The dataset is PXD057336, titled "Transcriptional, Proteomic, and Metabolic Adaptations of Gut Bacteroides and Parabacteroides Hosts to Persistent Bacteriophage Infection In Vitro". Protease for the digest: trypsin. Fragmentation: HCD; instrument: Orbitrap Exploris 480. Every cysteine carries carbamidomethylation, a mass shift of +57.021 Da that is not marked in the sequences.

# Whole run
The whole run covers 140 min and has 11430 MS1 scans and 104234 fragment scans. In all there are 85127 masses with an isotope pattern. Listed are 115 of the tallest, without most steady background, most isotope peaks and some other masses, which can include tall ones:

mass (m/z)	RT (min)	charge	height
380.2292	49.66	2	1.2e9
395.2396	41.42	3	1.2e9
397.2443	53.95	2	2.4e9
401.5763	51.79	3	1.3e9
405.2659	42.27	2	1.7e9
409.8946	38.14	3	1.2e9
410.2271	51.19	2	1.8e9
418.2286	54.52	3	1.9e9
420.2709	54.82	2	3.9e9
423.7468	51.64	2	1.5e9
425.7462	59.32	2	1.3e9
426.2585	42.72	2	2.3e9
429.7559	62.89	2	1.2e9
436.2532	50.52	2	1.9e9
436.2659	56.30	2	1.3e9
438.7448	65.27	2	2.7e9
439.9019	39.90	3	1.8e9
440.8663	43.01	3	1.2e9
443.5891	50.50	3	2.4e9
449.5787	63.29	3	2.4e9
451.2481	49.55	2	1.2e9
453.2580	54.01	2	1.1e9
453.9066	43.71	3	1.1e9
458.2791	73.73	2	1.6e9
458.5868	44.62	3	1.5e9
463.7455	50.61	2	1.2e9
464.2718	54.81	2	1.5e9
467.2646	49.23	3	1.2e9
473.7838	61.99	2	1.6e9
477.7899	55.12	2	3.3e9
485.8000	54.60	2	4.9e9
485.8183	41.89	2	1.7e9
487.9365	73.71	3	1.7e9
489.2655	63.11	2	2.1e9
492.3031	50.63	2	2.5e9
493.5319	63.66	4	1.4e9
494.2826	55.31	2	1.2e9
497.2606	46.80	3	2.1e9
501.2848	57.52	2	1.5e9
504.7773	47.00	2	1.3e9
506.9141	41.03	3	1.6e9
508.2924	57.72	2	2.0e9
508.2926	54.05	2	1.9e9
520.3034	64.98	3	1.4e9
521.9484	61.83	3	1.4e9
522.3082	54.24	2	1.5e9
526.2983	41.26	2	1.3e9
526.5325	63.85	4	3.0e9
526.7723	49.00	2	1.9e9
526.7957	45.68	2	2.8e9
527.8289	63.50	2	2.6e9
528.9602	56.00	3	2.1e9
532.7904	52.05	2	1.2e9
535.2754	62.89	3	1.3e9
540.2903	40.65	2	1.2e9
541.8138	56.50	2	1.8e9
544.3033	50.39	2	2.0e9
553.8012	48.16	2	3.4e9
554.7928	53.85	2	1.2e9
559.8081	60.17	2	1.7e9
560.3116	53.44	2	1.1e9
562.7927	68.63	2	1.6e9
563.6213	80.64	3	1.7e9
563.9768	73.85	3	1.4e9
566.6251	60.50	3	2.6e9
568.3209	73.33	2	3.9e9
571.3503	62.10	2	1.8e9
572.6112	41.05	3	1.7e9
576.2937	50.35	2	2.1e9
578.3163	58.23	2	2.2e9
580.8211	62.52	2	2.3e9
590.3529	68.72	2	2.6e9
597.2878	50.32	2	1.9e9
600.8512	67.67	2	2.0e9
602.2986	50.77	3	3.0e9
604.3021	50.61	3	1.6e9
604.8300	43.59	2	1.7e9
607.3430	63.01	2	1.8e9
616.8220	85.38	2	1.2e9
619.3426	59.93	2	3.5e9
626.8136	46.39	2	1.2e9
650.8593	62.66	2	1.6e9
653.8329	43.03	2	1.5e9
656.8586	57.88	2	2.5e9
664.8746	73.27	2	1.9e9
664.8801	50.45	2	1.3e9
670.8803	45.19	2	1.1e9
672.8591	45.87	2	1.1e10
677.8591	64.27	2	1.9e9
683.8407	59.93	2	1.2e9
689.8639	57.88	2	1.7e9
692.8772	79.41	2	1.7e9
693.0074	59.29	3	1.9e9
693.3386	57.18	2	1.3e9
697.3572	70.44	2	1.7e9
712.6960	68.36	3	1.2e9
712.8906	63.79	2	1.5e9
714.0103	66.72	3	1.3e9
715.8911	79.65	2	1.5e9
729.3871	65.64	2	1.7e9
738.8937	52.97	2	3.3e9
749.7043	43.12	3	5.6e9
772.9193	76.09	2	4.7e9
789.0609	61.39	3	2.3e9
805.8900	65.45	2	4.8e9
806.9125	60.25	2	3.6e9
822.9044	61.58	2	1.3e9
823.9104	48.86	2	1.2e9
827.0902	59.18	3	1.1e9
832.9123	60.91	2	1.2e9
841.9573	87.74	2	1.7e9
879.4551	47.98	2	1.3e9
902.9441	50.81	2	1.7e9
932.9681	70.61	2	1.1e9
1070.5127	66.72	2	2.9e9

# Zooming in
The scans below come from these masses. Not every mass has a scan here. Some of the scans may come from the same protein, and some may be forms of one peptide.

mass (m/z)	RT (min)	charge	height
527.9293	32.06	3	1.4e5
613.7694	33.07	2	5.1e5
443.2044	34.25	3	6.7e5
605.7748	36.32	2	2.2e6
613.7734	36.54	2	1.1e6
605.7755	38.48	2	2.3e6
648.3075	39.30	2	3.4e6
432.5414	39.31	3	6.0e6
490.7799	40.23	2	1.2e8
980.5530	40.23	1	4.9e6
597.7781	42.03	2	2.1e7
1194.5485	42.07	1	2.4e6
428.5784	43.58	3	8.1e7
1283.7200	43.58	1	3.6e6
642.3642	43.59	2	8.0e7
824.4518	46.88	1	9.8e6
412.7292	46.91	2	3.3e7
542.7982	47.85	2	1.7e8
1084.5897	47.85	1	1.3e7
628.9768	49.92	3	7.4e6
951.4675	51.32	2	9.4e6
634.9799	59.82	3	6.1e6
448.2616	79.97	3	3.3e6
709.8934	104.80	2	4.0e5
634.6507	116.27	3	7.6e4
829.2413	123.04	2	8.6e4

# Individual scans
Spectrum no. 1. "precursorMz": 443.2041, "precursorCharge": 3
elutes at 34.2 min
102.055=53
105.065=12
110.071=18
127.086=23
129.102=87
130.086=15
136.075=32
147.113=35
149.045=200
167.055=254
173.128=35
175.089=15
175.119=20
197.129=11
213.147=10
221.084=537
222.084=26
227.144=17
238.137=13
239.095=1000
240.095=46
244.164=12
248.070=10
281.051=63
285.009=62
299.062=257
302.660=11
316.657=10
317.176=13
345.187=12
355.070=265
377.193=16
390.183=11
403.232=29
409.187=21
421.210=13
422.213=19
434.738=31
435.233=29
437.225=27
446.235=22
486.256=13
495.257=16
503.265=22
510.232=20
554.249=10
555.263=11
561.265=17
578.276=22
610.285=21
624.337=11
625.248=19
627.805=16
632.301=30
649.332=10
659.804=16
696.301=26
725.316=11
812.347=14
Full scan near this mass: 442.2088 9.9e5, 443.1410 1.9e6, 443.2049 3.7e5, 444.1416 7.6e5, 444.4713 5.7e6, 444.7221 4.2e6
Leading candidate: M(+15.99)KNIEADTSM(+15.99)R
P(correct): 90%
Annotation: 175.119 y1 +R, 409.187 y3 +SM(+15.99), 510.232 y4 +T, 696.301 y6 +AD, 390.183 b3 +M(+15.99)KN, 503.265 b4 +I, 632.301 b5 +E, 316.657 b5^2+, 345.187 y3-64, 446.235 y4-64, 561.265 y5-64, 102.055 imm E

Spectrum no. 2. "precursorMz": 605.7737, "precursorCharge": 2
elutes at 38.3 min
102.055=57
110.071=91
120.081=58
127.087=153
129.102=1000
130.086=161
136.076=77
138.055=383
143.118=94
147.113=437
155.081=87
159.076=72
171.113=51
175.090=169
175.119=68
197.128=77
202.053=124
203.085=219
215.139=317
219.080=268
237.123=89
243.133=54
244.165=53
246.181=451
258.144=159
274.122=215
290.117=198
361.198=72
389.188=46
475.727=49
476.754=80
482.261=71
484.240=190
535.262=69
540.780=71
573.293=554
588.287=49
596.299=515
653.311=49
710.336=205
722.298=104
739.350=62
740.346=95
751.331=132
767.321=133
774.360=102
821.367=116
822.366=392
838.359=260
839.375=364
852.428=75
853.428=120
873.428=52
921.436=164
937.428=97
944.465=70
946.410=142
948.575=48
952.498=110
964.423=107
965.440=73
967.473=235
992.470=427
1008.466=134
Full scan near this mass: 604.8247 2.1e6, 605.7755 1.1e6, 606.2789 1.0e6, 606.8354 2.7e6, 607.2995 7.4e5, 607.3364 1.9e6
Leading candidate: AM(+15.99)AVASEQEMK
P(correct): 99%
Annotation: 147.113 y1 +K, 751.331 y6, 822.366 y7 +A, 921.436 y8 +V, 992.470 y9 +A, 219.080 b2 +AM(+15.99), 290.117 b3 +A, 389.188 b4 +V, 129.102 y1-18, 130.086 y1-17, 155.081 b2-64, 258.144 VAS internal, 102.055 imm E

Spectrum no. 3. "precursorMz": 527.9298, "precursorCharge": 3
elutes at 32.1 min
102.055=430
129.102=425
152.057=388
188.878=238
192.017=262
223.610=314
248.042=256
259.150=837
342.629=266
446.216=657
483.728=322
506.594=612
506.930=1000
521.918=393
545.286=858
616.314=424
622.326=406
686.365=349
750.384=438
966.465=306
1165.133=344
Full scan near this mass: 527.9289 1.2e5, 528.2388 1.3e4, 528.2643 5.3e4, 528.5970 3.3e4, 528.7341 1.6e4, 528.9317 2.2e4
Leading candidate: RAM(+15.99)AVASEQEM(+15.99)KAK
P(correct): 90%
Annotation: 622.326 y5, 750.384 y6 +Q, 966.465 y8 +SE, 483.728 y8^2+, 446.216 b4, 223.610 b4^2+, 545.286 b5 +V, 616.314 b6 +A, 129.102 y1-18, 506.594 prec-64^3+, 521.918 prec-18^3+, 102.055 imm E, 506.930 prec-64^3+ isotope

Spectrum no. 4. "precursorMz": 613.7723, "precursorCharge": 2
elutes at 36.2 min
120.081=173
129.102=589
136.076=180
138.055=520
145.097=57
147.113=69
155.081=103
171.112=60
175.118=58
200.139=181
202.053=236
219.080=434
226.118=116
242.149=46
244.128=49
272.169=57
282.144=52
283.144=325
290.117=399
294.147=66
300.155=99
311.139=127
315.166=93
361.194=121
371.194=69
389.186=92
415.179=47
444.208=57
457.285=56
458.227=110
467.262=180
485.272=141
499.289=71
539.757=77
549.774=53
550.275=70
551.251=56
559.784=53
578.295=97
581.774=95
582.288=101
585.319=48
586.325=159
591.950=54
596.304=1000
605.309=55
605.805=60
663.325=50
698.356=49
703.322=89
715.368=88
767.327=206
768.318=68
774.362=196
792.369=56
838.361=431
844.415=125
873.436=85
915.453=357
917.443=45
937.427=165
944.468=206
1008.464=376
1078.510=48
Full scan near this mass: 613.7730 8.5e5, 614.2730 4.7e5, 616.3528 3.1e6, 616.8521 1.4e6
Relative to scan 2, this peptide measures about 16.00 Da heavier. Recurring here: scan 2's b2, b3, b4 and y1. Shifted by that mass: scan 2's y6 to 767.327, y7 to 838.361, y8 to 937.427, y9 to 1008.464.
Leading candidate: AM(+15.99)AVASEQEM(+15.99)K
P(correct): 99%
Annotation: 147.113 y1 +K, 294.147 y2 +M(+15.99), 551.251 y4 +QE, 767.327 y6 +SE, 838.361 y7 +A, 937.427 y8 +V, 1008.464 y9 +A, 219.080 b2 +AM(+15.99), 290.117 b3 +A, 389.186 b4 +V, 129.102 y1-18, 703.322 y6-64, 774.362 y7-64, 873.436 y8-64, 944.468 y9-64, 155.081 b2-64, 226.118 b3-64, 581.774 prec-64^2+, 242.149 AVA internal
Likely interfering peptide: FYAEEEGKPR [z=2] - 175.118 y1, 272.169 y2, 311.139 b2, 457.285 y4, 715.368 y6, 844.415 y7, 915.453 y8, 1078.510 y9

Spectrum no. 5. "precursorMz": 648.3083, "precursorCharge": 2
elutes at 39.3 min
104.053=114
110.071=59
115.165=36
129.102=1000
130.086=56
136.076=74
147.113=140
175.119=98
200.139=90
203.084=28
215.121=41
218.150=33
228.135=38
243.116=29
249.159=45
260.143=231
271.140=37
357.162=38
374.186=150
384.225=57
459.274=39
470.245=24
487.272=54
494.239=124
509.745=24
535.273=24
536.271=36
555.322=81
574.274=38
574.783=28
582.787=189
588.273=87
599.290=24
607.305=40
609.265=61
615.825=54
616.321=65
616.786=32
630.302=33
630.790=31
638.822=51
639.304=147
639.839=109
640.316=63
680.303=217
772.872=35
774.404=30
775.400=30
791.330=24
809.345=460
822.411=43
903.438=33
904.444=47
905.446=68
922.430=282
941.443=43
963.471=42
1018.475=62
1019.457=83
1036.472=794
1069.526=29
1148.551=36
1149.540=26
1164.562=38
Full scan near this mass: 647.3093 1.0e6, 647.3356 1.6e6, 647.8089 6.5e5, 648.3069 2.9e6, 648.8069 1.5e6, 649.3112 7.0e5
Leading candidate: MKNIEADTSMR
P(correct): 99%
Annotation: 175.119 y1 +R, 494.239 y4 +TSM, 609.265 y5 +D, 680.303 y6 +A, 809.345 y7 +E, 922.430 y8 +I, 1036.472 y9 +N, 1164.562 y10 +K, 582.787 y10^2+, 260.143 b2 +MK, 374.186 b3 +N, 487.272 b4 +I, 791.330 y7-18, 574.274 y10-17^2+, 243.116 b2-17, 357.162 b3-17, 470.245 b4-17, 599.290 b5-17, 459.274 a4, 639.304 prec-18^2+, 200.139 NI-28 internal, 228.135 NI internal, 104.053 imm M

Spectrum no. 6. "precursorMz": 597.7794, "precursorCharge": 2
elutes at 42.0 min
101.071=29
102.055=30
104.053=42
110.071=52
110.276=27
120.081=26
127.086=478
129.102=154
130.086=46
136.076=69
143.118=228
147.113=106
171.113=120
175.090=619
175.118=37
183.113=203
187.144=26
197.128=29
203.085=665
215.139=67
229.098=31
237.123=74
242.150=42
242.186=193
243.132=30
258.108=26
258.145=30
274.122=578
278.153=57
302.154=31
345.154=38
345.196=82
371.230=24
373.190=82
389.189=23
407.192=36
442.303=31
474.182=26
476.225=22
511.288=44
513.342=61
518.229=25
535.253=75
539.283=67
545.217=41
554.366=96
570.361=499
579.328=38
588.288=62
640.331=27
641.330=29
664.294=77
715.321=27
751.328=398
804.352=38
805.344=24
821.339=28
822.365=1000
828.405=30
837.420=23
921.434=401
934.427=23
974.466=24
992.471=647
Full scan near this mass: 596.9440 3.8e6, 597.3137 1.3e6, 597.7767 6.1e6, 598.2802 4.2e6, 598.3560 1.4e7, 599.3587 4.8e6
Compared with scan 2, this peptide measures about 15.99 Da lighter. Shared peaks include that scan's y1, y6, y7, y8 and y9. Moved by the same mass: scan 2's b2 to 203.085, b3 to 274.122, b4 to 373.190.
Leading candidate: AMAVASEQEMK
P(correct): 99%
Annotation: 147.113 y1 +K, 278.153 y2 +M, 407.192 y3 +E, 535.253 y4 +Q, 664.294 y5 +E, 751.328 y6 +S, 822.365 y7 +A, 921.434 y8 +V, 992.471 y9 +A, 203.085 b2 +AM, 274.122 b3 +A, 373.190 b4 +V, 129.102 y1-18, 130.086 y1-17, 389.189 y3-18, 518.229 y4-17, 804.352 y7-18, 805.344 y7-17, 974.466 y9-18, 175.090 a2, 345.196 a4, 143.118 AV-28 internal, 171.113 AV internal, 242.150 AVA internal, 258.108 EQ internal, 258.145 VAS internal, 302.154 MAV internal, 474.182 SEQE internal, 101.071 imm Q, 102.055 imm E, 104.053 imm M

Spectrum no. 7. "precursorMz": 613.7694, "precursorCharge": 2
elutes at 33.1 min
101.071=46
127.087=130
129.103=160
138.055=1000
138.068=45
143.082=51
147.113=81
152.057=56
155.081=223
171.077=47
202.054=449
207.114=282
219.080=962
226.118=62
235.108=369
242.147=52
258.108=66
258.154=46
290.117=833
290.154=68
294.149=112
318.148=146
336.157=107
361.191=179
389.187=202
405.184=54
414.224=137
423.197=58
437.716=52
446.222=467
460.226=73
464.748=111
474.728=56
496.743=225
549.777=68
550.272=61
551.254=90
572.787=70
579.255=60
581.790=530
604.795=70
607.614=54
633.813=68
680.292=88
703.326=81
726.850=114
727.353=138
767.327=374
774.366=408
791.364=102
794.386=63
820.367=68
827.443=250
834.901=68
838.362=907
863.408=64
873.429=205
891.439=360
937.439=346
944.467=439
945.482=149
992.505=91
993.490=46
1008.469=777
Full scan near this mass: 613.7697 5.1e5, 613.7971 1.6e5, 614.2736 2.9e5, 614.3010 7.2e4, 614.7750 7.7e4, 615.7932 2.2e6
The same precursor as scan 4, but 3 min earlier. The peaks in common include scan 4's b4, y1, y2, y4, y6, y7, y8 and y9.
Leading candidate: AM(+15.99)AVASEQEM(+15.99)K
P(correct): 90%
Annotation: 147.113 y1 +K, 294.149 y2 +M(+15.99), 423.197 y3 +E, 551.254 y4 +Q, 680.292 y5 +E, 767.327 y6 +S, 838.362 y7 +A, 937.439 y8 +V, 1008.469 y9 +A, 219.080 b2 +AM(+15.99), 290.117 b3 +A, 389.187 b4 +V, 460.226 b5 +A, 129.103 y1-18, 405.184 y3-18, 703.326 y6-64, 774.366 y7-64, 873.429 y8-64, 944.467 y9-64, 155.081 b2-64, 226.118 b3-64, 361.191 a4, 318.148 M(+15.99)AV internal, 101.071 imm Q
Likely interfering peptide: SFTPSKQEM(+15.99)R [z=2] - 235.108 b2, 336.157 b3, 579.255 y4, 794.386 y6, 891.439 y7

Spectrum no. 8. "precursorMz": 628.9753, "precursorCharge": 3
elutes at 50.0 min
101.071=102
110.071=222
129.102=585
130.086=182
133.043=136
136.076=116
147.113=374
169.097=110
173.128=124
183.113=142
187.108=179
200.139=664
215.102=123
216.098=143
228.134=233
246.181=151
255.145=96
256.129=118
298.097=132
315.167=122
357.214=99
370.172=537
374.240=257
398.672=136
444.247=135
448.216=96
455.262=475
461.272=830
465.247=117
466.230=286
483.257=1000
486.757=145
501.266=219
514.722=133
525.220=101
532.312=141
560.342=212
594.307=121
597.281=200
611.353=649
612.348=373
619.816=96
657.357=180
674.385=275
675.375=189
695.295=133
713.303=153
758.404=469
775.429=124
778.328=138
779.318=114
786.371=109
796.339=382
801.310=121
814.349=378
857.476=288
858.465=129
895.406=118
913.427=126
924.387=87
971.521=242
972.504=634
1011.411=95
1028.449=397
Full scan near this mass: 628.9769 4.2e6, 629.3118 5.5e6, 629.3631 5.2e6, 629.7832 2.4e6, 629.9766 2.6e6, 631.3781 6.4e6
Leading candidate: unidentified

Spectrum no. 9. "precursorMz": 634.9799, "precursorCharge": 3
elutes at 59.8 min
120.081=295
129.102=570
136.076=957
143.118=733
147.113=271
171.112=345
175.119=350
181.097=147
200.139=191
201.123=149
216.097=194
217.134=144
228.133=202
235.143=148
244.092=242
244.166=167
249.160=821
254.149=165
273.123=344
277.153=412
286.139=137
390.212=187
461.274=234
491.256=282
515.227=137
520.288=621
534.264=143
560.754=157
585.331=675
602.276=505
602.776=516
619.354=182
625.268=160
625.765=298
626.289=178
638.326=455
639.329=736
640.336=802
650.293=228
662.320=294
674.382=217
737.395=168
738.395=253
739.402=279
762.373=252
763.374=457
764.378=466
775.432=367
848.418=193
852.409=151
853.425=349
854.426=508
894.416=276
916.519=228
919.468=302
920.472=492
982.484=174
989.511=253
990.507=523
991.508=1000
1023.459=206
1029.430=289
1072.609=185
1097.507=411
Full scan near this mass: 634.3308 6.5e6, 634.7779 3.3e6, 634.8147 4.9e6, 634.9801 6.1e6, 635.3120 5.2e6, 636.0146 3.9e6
Leading candidate: N(+0.98)LCHSTTVDVTNVSQVK
P(correct): 40%
Annotation: 147.113 y1 +K, 461.274 y4 +SQV, 674.382 y6 +NV, 775.432 y7 +T, 1029.430 b9, 129.102 y1-18, 201.123 a2

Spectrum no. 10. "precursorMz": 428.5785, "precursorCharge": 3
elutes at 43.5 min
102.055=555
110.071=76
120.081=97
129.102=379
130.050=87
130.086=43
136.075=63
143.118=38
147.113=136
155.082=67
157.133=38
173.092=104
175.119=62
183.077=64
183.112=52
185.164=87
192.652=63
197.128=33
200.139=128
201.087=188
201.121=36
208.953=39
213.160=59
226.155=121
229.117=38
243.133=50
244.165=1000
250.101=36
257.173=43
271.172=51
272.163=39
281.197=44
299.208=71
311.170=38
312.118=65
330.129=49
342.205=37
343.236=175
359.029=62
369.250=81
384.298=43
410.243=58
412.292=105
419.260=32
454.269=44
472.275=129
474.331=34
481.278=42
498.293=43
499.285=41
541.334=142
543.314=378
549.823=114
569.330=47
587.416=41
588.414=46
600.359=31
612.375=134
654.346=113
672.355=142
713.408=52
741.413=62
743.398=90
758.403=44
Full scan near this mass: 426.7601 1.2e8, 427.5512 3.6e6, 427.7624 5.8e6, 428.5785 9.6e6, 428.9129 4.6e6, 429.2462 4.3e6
Leading candidate: AKVIEAEAEVPK
P(correct): 99%
Annotation: 147.113 y1 +K, 244.165 y2 +P, 343.236 y3 +V, 472.275 y4 +E, 543.314 y5 +A, 272.163 y5^2+, 672.355 y6 +E, 743.398 y7 +A, 200.139 b2 +AK, 299.208 b3 +V, 412.292 b4 +I, 541.334 b5 +E, 271.172 b5^2+, 612.375 b6 +A, 741.413 b7 +E, 129.102 y1-18, 130.086 y1-17, 226.155 y2-18, 454.269 y4-18, 654.346 y6-18, 183.112 b2-17, 281.197 b3-18, 384.298 a4, 173.092 EA-28 internal, 183.077 EA-18 internal, 185.164 VI-28 internal, 197.128 VP internal, 201.087 EA internal, 201.121 EV-28 internal, 213.160 VI internal, 229.117 EV internal, 243.133 IE internal, 312.118 EAE-18 internal, 330.129 EAE internal, 342.205 VIE internal, 102.055 imm E

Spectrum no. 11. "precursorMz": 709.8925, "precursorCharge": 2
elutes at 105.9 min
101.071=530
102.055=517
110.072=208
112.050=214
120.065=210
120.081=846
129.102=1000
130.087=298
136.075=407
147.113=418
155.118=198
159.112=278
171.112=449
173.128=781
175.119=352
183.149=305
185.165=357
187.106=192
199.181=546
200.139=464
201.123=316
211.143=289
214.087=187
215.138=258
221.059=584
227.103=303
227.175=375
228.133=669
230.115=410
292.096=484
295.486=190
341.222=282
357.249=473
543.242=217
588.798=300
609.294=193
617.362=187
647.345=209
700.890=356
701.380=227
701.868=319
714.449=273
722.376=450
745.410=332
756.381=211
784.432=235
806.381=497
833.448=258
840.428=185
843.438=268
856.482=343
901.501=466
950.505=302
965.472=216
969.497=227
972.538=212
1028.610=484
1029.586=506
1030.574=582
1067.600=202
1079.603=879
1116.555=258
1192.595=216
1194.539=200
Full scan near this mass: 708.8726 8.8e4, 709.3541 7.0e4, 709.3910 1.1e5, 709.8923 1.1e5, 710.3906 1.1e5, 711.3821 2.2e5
Leading candidate: unassigned

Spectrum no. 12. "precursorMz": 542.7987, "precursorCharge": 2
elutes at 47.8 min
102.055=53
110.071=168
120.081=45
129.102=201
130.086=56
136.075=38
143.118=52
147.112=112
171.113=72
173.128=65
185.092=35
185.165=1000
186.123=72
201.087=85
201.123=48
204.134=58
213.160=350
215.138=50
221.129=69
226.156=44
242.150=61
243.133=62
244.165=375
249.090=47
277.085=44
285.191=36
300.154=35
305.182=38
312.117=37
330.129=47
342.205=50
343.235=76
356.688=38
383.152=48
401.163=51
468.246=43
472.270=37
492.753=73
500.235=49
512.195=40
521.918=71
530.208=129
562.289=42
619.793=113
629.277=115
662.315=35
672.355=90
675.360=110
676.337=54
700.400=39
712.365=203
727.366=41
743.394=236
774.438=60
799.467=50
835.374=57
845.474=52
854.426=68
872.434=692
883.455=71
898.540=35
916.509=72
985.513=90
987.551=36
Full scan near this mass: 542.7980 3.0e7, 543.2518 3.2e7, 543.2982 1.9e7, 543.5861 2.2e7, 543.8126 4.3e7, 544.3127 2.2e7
Compared with scan 10, this peptide measures about 199.13 Da lighter. Shared peaks include scan 10's y1, y2, y3, y6 and y7. Moved by the same mass: that scan's b4 to 213.160 (b2 here), b5 to 342.205 (b3 here).
Leading candidate: VIEAEAEVPK
P(correct): 99%
Annotation: 147.112 y1 +K, 244.165 y2 +P, 343.235 y3 +V, 672.355 y6 +EAE, 743.394 y7 +A, 872.434 y8 +E, 985.513 y9 +I, 213.160 b2 +VI, 342.205 b3 +E, 129.102 y1-18, 130.086 y1-17, 226.156 y2-18, 854.426 y8-18, 185.165 a2, 201.087 EA internal, 215.138 IE-28 internal, 243.133 IE internal, 300.154 AEV internal, 312.117 EAE-18 internal, 330.129 EAE internal, 401.163 EAEA internal, 102.055 imm E
Likely interfering peptide: GKVVDVLTPR [z=2] - 186.123 b2, 285.191 b3, 700.400 y6, 799.467 y7, 898.540 y8

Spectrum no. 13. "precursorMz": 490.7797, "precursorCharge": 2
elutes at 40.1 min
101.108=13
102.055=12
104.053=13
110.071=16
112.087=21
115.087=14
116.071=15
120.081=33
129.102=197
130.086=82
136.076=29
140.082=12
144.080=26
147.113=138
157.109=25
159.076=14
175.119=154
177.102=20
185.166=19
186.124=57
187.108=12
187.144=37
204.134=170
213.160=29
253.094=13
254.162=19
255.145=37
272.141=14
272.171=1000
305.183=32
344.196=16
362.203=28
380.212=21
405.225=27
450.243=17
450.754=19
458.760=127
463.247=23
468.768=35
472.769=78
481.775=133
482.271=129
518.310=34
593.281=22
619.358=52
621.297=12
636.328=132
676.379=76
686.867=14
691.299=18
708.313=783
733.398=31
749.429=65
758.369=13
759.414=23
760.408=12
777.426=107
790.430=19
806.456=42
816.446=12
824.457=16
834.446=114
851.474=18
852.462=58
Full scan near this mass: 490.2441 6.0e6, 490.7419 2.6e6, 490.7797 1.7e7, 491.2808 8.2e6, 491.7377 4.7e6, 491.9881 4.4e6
Leading candidate: RFTLTGTGK
P(correct): 99%
Annotation: 147.113 y1 +K, 204.134 y2 +G, 305.183 y3 +T, 362.203 y4 +G, 463.247 y5 +T, 824.457 y8 +FTL, 405.225 b3 +RFT, 518.310 b4 +L, 619.358 b5 +T, 676.379 b6 +G, 777.426 b7 +T, 834.446 b8 +G, 129.102 y1-18, 130.086 y1-17, 186.124 y2-18, 187.108 y2-17, 344.196 y4-18, 759.414 b7-18, 380.212 b7-18^2+, 816.446 b8-18, 749.429 a7, 806.456 a8, 481.775 prec-18^2+, 482.271 prec-17^2+, 101.108 imm K, 112.087 imm R-17, 120.081 imm F

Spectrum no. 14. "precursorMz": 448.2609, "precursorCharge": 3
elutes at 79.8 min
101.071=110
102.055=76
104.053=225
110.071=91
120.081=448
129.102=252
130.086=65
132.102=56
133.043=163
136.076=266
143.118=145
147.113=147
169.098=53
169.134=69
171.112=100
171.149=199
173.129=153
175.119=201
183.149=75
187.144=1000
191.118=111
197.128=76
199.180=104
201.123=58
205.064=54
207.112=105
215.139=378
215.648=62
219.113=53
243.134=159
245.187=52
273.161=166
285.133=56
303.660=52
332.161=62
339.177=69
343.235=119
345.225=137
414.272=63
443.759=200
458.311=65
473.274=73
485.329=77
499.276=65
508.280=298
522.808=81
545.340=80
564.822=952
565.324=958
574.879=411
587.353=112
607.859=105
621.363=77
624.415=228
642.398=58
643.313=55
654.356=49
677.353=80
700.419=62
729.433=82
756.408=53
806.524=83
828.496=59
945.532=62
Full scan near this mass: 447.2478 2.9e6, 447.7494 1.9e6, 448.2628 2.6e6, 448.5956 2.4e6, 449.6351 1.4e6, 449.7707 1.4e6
Leading candidate: TLLELIDDRVR
P(correct): 99%
Annotation: 175.119 y1 +R, 215.648 y3^2+ +RV, 273.161 y4^2+ +D, 443.759 y7^2+ +LID, 508.280 y8^2+ +E, 564.822 y9^2+ +L, 621.363 y10^2+ +L, 215.139 b2 +TL, 643.313 y5-17, 499.276 y8-18^2+, 197.128 b2-18, 187.144 a2, 102.055 imm E, 565.324 y9^2+ isotope

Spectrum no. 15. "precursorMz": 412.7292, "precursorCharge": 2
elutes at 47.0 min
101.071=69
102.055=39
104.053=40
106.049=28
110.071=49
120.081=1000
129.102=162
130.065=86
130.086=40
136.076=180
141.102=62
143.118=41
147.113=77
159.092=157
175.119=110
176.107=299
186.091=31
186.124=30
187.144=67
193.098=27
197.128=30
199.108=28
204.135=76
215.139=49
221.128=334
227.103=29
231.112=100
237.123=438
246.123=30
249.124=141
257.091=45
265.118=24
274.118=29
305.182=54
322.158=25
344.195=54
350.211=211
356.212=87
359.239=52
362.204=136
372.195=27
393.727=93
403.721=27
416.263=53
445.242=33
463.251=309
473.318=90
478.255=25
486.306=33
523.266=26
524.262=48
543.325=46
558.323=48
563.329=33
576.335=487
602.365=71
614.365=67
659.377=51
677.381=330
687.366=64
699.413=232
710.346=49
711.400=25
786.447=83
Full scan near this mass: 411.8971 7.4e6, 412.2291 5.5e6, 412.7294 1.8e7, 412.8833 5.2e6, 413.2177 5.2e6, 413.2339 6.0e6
Against scan 13, this peptide measures about 156.10 Da lighter. The peaks in common include that scan's y1, y2 and y3. Shifted by that mass: that scan's b3 to 249.124 (b2 here), b4 to 362.204 (b3 here), b5 to 463.251 (b4 here).
Leading candidate: FTLTGTGK
P(correct): 99%
Annotation: 147.113 y1 +K, 204.135 y2 +G, 305.182 y3 +T, 576.335 y6 +LTG, 677.381 y7 +T, 249.124 b2 +FT, 362.204 b3 +L, 463.251 b4 +T, 129.102 y1-18, 130.086 y1-17, 186.124 y2-18, 558.323 y6-18, 659.377 y7-18, 231.112 b2-18, 344.195 b3-18, 445.242 b4-18, 221.128 a2, 403.721 prec-18^2+, 187.144 TL-28 internal, 197.128 TL-18 internal, 215.139 TL internal, 120.081 imm F
Likely interfering peptide: TYWSPEAVKR [z=3] - 175.119 y1, 265.118 b2, 473.318 y4, 602.365 y5, 699.413 y6, 786.447 y7

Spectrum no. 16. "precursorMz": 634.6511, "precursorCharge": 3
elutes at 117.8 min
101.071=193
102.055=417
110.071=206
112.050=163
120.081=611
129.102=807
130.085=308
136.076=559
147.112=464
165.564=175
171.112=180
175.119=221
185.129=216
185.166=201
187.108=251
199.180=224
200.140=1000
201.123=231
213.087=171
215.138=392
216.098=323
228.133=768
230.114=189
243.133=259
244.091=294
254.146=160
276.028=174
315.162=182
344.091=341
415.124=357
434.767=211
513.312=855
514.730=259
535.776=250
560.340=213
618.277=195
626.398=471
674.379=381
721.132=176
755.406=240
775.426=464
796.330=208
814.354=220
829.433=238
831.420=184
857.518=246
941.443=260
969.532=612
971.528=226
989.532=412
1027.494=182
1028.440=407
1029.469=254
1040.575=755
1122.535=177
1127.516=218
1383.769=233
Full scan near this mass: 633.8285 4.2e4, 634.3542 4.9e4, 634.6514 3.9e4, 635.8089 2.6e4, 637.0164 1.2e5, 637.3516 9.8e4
Leading candidate: NLCHSTTVDVTNVSQVK
P(correct): 99%
Annotation: 147.112 y1 +K, 560.340 y5, 674.379 y6 +N, 775.426 y7 +T, 989.532 y9 +DV, 228.133 b2 +NL, 814.354 b7, 1028.440 b9 +VD, 514.730 b9^2+, 1127.516 b10 +V, 129.102 y1-18, 130.085 y1-17, 971.528 y9-18, 796.330 b7-18, 200.140 a2, 101.071 imm Q, 110.071 imm H
Likely interfering peptide: NLADDILPQLR [z=2] - 175.119 y1, 513.312 y4, 626.398 y5, 969.532 y8, 1040.575 y9

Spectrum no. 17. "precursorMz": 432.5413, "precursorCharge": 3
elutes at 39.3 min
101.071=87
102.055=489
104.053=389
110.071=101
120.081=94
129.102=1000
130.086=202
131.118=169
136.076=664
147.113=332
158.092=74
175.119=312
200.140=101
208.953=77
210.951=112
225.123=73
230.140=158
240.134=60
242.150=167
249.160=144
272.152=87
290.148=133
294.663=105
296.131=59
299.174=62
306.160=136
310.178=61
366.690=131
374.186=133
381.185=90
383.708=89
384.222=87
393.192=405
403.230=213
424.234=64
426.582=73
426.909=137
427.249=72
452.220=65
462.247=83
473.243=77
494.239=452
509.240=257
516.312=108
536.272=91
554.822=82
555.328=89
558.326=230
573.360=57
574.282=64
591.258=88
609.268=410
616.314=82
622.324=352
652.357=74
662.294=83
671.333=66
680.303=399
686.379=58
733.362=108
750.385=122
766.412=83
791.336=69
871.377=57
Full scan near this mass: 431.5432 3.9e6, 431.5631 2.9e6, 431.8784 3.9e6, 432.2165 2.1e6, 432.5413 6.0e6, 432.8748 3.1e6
The same neutral mass as scan 5, at another charge and at about the same time. The peaks in common include scan 5's b3, y1, y4, y5 and y6.
Leading candidate: MKNIEADTSMR
P(correct): 99%
Annotation: 175.119 y1 +R, 306.160 y2 +M, 393.192 y3 +S, 494.239 y4 +T, 609.268 y5 +D, 680.303 y6 +A, 374.186 b3 +MKN, 616.314 b5 +IE, 452.220 b8^2+ +ADT, 158.092 y1-17, 591.258 y5-18, 296.131 y5-18^2+, 662.294 y6-18, 791.336 y7-18, 102.055 imm E, 104.053 imm M

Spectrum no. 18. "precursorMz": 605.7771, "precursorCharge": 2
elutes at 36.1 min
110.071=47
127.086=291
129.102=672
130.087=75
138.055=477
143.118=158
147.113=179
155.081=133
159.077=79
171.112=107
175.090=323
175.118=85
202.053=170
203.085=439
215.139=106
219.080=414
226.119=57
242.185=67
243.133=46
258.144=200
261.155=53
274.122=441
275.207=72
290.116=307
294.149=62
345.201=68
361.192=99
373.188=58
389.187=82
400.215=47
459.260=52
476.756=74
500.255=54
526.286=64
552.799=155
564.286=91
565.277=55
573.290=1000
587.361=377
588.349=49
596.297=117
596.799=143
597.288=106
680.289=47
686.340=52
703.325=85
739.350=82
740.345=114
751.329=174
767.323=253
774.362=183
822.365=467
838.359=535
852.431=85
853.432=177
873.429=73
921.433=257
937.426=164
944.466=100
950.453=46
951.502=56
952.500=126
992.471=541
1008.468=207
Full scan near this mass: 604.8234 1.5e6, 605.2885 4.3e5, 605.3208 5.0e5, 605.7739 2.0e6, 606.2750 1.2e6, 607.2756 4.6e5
Against scan 7, this peptide measures about 15.98 Da lighter. Recurring here: that scan's y1, y2, y5, y6, y7, y8 and y9.
Leading candidate: AMAVASEQEM(+15.99)K
P(correct): 95%
Not ruled out: AM(+15.99)AVASEQEMK, 5%
The fragments leave the site open.
Annotation, assuming the first: 147.113 y1 +K, 294.149 y2 +M(+15.99), 680.289 y5 +EQE, 767.323 y6 +S, 838.359 y7 +A, 937.426 y8 +V, 1008.468 y9 +A, 203.085 b2 +AM, 274.122 b3 +A, 373.188 b4 +V, 129.102 y1-18, 130.087 y1-17, 703.325 y6-64, 774.362 y7-64, 873.429 y8-64, 944.466 y9-64, 175.090 a2, 258.144 VAS internal

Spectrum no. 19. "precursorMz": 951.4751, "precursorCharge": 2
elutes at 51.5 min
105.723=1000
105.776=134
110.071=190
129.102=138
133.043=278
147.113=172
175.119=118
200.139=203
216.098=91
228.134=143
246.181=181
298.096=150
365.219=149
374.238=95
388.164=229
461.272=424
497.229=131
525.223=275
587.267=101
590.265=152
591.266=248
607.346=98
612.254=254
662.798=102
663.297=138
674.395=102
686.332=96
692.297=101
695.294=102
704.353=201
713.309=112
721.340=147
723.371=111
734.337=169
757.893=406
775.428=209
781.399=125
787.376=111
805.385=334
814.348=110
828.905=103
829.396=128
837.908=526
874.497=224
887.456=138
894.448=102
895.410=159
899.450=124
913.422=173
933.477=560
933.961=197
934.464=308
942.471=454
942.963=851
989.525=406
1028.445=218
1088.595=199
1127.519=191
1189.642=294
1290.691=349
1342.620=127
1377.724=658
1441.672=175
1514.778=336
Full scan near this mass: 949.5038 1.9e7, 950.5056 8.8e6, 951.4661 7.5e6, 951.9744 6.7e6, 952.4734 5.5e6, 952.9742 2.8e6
Same neutral mass as scan 16, at another charge, but 66 min earlier. The peaks in common include scan 16's b2, b7, b9, b10, y1, y7 and y9.
Leading candidate: NLCHSTTVDVTNVSQVK
P(correct): 99%
Annotation: 147.113 y1 +K, 246.181 y2 +V, 374.238 y3 +Q, 461.272 y4 +S, 775.428 y7 +TNV, 874.497 y8 +V, 989.525 y9 +D, 1088.595 y10 +V, 1189.642 y11 +T, 1290.691 y12 +T, 1377.724 y13 +S, 1514.778 y14 +H, 757.893 y14^2+, 837.908 y15^2+ +C, 894.448 y16^2+ +L, 228.134 b2 +NL, 388.164 b3 +C, 525.223 b4 +H, 612.254 b5 +S, 713.309 b6 +T, 814.348 b7 +T, 913.422 b8 +V, 1028.445 b9 +D, 1127.519 b10 +V, 1441.672 b13 +TNV, 721.340 b13^2+, 129.102 y1-18, 828.905 y15-18^2+, 829.396 y15-17^2+, 695.294 b6-18, 895.410 b8-18, 662.798 b12-18^2+, 663.297 b12-17^2+, 200.139 a2, 497.229 a4, 942.471 prec-18^2+, 942.963 prec-17^2+, 216.098 TN internal, 298.096 CH internal, 110.071 imm H, 133.043 imm C(cam)

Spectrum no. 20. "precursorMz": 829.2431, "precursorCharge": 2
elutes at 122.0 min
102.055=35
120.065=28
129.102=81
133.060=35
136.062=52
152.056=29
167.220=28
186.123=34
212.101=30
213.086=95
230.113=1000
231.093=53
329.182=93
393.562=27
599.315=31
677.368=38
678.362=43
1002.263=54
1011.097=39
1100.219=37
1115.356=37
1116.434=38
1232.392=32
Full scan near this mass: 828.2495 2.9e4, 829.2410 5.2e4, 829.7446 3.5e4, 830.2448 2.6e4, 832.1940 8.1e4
Leading candidate: no confident match

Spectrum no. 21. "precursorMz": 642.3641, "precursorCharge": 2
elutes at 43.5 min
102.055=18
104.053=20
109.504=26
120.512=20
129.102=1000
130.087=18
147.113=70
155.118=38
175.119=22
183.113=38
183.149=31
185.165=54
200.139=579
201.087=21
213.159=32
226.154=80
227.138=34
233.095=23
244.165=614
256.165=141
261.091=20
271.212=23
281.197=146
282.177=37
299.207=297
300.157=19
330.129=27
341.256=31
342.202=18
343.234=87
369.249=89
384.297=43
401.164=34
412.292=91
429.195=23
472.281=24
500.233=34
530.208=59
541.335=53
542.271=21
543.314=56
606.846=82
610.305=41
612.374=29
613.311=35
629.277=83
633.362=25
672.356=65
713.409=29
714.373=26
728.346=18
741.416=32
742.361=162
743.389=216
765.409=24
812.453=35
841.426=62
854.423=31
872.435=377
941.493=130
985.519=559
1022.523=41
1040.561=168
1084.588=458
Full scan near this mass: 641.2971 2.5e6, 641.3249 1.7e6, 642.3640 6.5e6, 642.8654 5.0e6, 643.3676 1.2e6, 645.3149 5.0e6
The same neutral mass as scan 10, at another charge and at about the same time. Shared peaks include that scan's b7, y1, y2, y3, y4, y5, y6 and y7.
Leading candidate: AKVIEAEAEVPK
P(correct): 99%
Annotation: 147.113 y1 +K, 244.165 y2 +P, 343.234 y3 +V, 472.281 y4 +E, 543.314 y5 +A, 672.356 y6 +E, 743.389 y7 +A, 872.435 y8 +E, 985.519 y9 +I, 1084.588 y10 +V, 606.846 y11^2+ +K, 200.139 b2 +AK, 299.207 b3 +V, 412.292 b4 +I, 541.335 b5 +E, 612.374 b6 +A, 741.416 b7 +E, 812.453 b8 +A, 941.493 b9 +E, 1040.561 b10 +V, 129.102 y1-18, 130.087 y1-17, 226.154 y2-18, 227.138 y2-17, 854.423 y8-18, 183.113 b2-17, 281.197 b3-18, 271.212 a3, 384.297 a4, 633.362 prec-18^2+, 185.165 VI-28 internal, 201.087 EA internal, 213.159 VI internal, 300.157 AEV internal, 330.129 EAE internal, 341.256 KVI internal, 342.202 VIE internal, 401.164 EAEA internal, 429.195 EAEV internal, 102.055 imm E

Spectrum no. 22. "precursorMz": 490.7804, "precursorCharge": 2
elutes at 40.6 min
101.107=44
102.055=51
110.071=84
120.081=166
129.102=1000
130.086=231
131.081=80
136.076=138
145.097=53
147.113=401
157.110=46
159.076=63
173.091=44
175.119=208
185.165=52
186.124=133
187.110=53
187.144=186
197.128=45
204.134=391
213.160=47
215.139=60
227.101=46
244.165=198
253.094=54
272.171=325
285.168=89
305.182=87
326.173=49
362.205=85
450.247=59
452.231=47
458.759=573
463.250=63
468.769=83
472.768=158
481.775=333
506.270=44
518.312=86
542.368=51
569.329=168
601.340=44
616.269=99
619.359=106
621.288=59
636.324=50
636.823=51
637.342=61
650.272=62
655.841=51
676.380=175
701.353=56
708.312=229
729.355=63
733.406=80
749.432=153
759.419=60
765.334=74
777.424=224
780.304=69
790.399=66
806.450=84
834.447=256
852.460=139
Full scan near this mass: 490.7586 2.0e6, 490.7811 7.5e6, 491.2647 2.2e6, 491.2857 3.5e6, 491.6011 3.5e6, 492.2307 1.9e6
The same precursor as scan 13 and at about the same time. Shared peaks include scan 13's b6, b7, b8, y1, y2, y3, y4 and y5.
Leading candidate: RFTLTGTGK
P(correct): 99%
Annotation: 147.113 y1 +K, 204.134 y2 +G, 305.182 y3 +T, 362.205 y4 +G, 463.250 y5 +T, 518.312 b4, 619.359 b5 +T, 676.380 b6 +G, 777.424 b7 +T, 834.447 b8 +G, 129.102 y1-18, 130.086 y1-17, 186.124 y2-18, 187.110 y2-17, 173.091 y4-17^2+, 806.450 y8-18, 601.340 b5-18, 759.419 b7-18, 749.432 a7, 481.775 prec-18^2+, 101.107 imm K, 120.081 imm F

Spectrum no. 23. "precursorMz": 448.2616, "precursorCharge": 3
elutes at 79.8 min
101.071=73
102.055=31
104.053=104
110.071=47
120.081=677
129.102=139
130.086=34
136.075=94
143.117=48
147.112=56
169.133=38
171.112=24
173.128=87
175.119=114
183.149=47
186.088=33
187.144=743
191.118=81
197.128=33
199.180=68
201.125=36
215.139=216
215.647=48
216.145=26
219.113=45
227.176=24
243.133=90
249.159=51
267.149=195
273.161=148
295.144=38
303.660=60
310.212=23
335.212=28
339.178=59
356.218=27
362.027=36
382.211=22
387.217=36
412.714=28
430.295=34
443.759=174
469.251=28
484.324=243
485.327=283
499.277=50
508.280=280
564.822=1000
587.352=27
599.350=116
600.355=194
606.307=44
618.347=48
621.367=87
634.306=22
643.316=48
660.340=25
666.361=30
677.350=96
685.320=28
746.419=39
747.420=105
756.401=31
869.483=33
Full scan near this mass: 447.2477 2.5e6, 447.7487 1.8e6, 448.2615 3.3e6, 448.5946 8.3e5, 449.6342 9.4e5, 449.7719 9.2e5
The same precursor as scan 14 and at about the same time. Recurring here: scan 14's b2, y1, y3^2+, y4^2+, y7^2+, y8^2+, y9^2+ and y10^2+.
Leading candidate: TLLELIDDRVR
P(correct): 99%
Annotation: 175.119 y1 +R, 215.647 y3^2+ +RV, 273.161 y4^2+ +D, 660.340 y5 +D, 387.217 y6^2+ +I, 443.759 y7^2+ +L, 508.280 y8^2+ +E, 564.822 y9^2+ +L, 621.367 y10^2+ +L, 215.139 b2 +TL, 643.316 y5-17, 756.401 y6-17, 869.483 y7-17, 499.277 y8-18^2+, 197.128 b2-18, 310.212 b3-18, 187.144 a2, 199.180 LL-28 internal, 227.176 LL internal, 243.133 LE internal, 356.218 LLE internal, 102.055 imm E

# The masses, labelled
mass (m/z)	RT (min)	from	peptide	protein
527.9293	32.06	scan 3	RAM(+15.99)AVASEQEM(+15.99)KAK	floA
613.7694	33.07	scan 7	AM(+15.99)AVASEQEM(+15.99)K	floA
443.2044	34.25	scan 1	M(+15.99)KNIEADTSM(+15.99)R	floA
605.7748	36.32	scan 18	AMAVASEQEM(+15.99)K (site uncertain)	floA
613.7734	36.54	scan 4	AM(+15.99)AVASEQEM(+15.99)K	floA
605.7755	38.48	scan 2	AM(+15.99)AVASEQEMK	floA
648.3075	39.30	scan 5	MKNIEADTSMR	floA
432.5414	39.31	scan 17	MKNIEADTSMR	floA
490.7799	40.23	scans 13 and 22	RFTLTGTGK	rpmI
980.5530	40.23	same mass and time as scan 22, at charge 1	RFTLTGTGK	rpmI
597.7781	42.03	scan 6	AMAVASEQEMK	floA
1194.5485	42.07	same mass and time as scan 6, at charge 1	AMAVASEQEMK	floA
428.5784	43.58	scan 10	AKVIEAEAEVPK	floA
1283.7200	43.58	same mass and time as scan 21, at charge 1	AKVIEAEAEVPK	floA
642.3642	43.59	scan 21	AKVIEAEAEVPK	floA
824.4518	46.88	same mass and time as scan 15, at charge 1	FTLTGTGK	rpmI
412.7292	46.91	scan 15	FTLTGTGK	rpmI
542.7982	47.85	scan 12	VIEAEAEVPK	floA
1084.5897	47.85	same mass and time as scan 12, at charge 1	VIEAEAEVPK	floA
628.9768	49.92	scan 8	no label	-
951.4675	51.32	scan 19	NLCHSTTVDVTNVSQVK	rpmI
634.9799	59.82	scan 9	N(+0.98)LCHSTTVDVTNVSQVK (only a guess)	rpmI, if the peptide is right
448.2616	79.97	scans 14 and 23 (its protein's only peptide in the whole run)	TLLELIDDRVR	Integrase (A0A415LXZ3) (rests on one peptide)
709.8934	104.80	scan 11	no label	-
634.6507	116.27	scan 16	NLCHSTTVDVTNVSQVK	rpmI
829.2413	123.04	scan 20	no label	-

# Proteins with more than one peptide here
- Scans 1, 2, 3, 4, 5, 6, 7, 10, 12, 17, 18 and 21: 5 peptides of Flotillin-like protein FloA (floA, Q89Z22, Bacteroides thetaiotaomicron). These scans cover residues 256-269, 275-286 and 305-315 of its 333 residues.
- Scans 13, 15, 16, 19 and 22: 3 peptides of Large ribosomal subunit protein bL35 (rpmI, A0A139KYL9, Bacteroides intestinalis). These scans cover residues 13-21 and 43-59 of its 65 residues. Scan 9 may belong here too.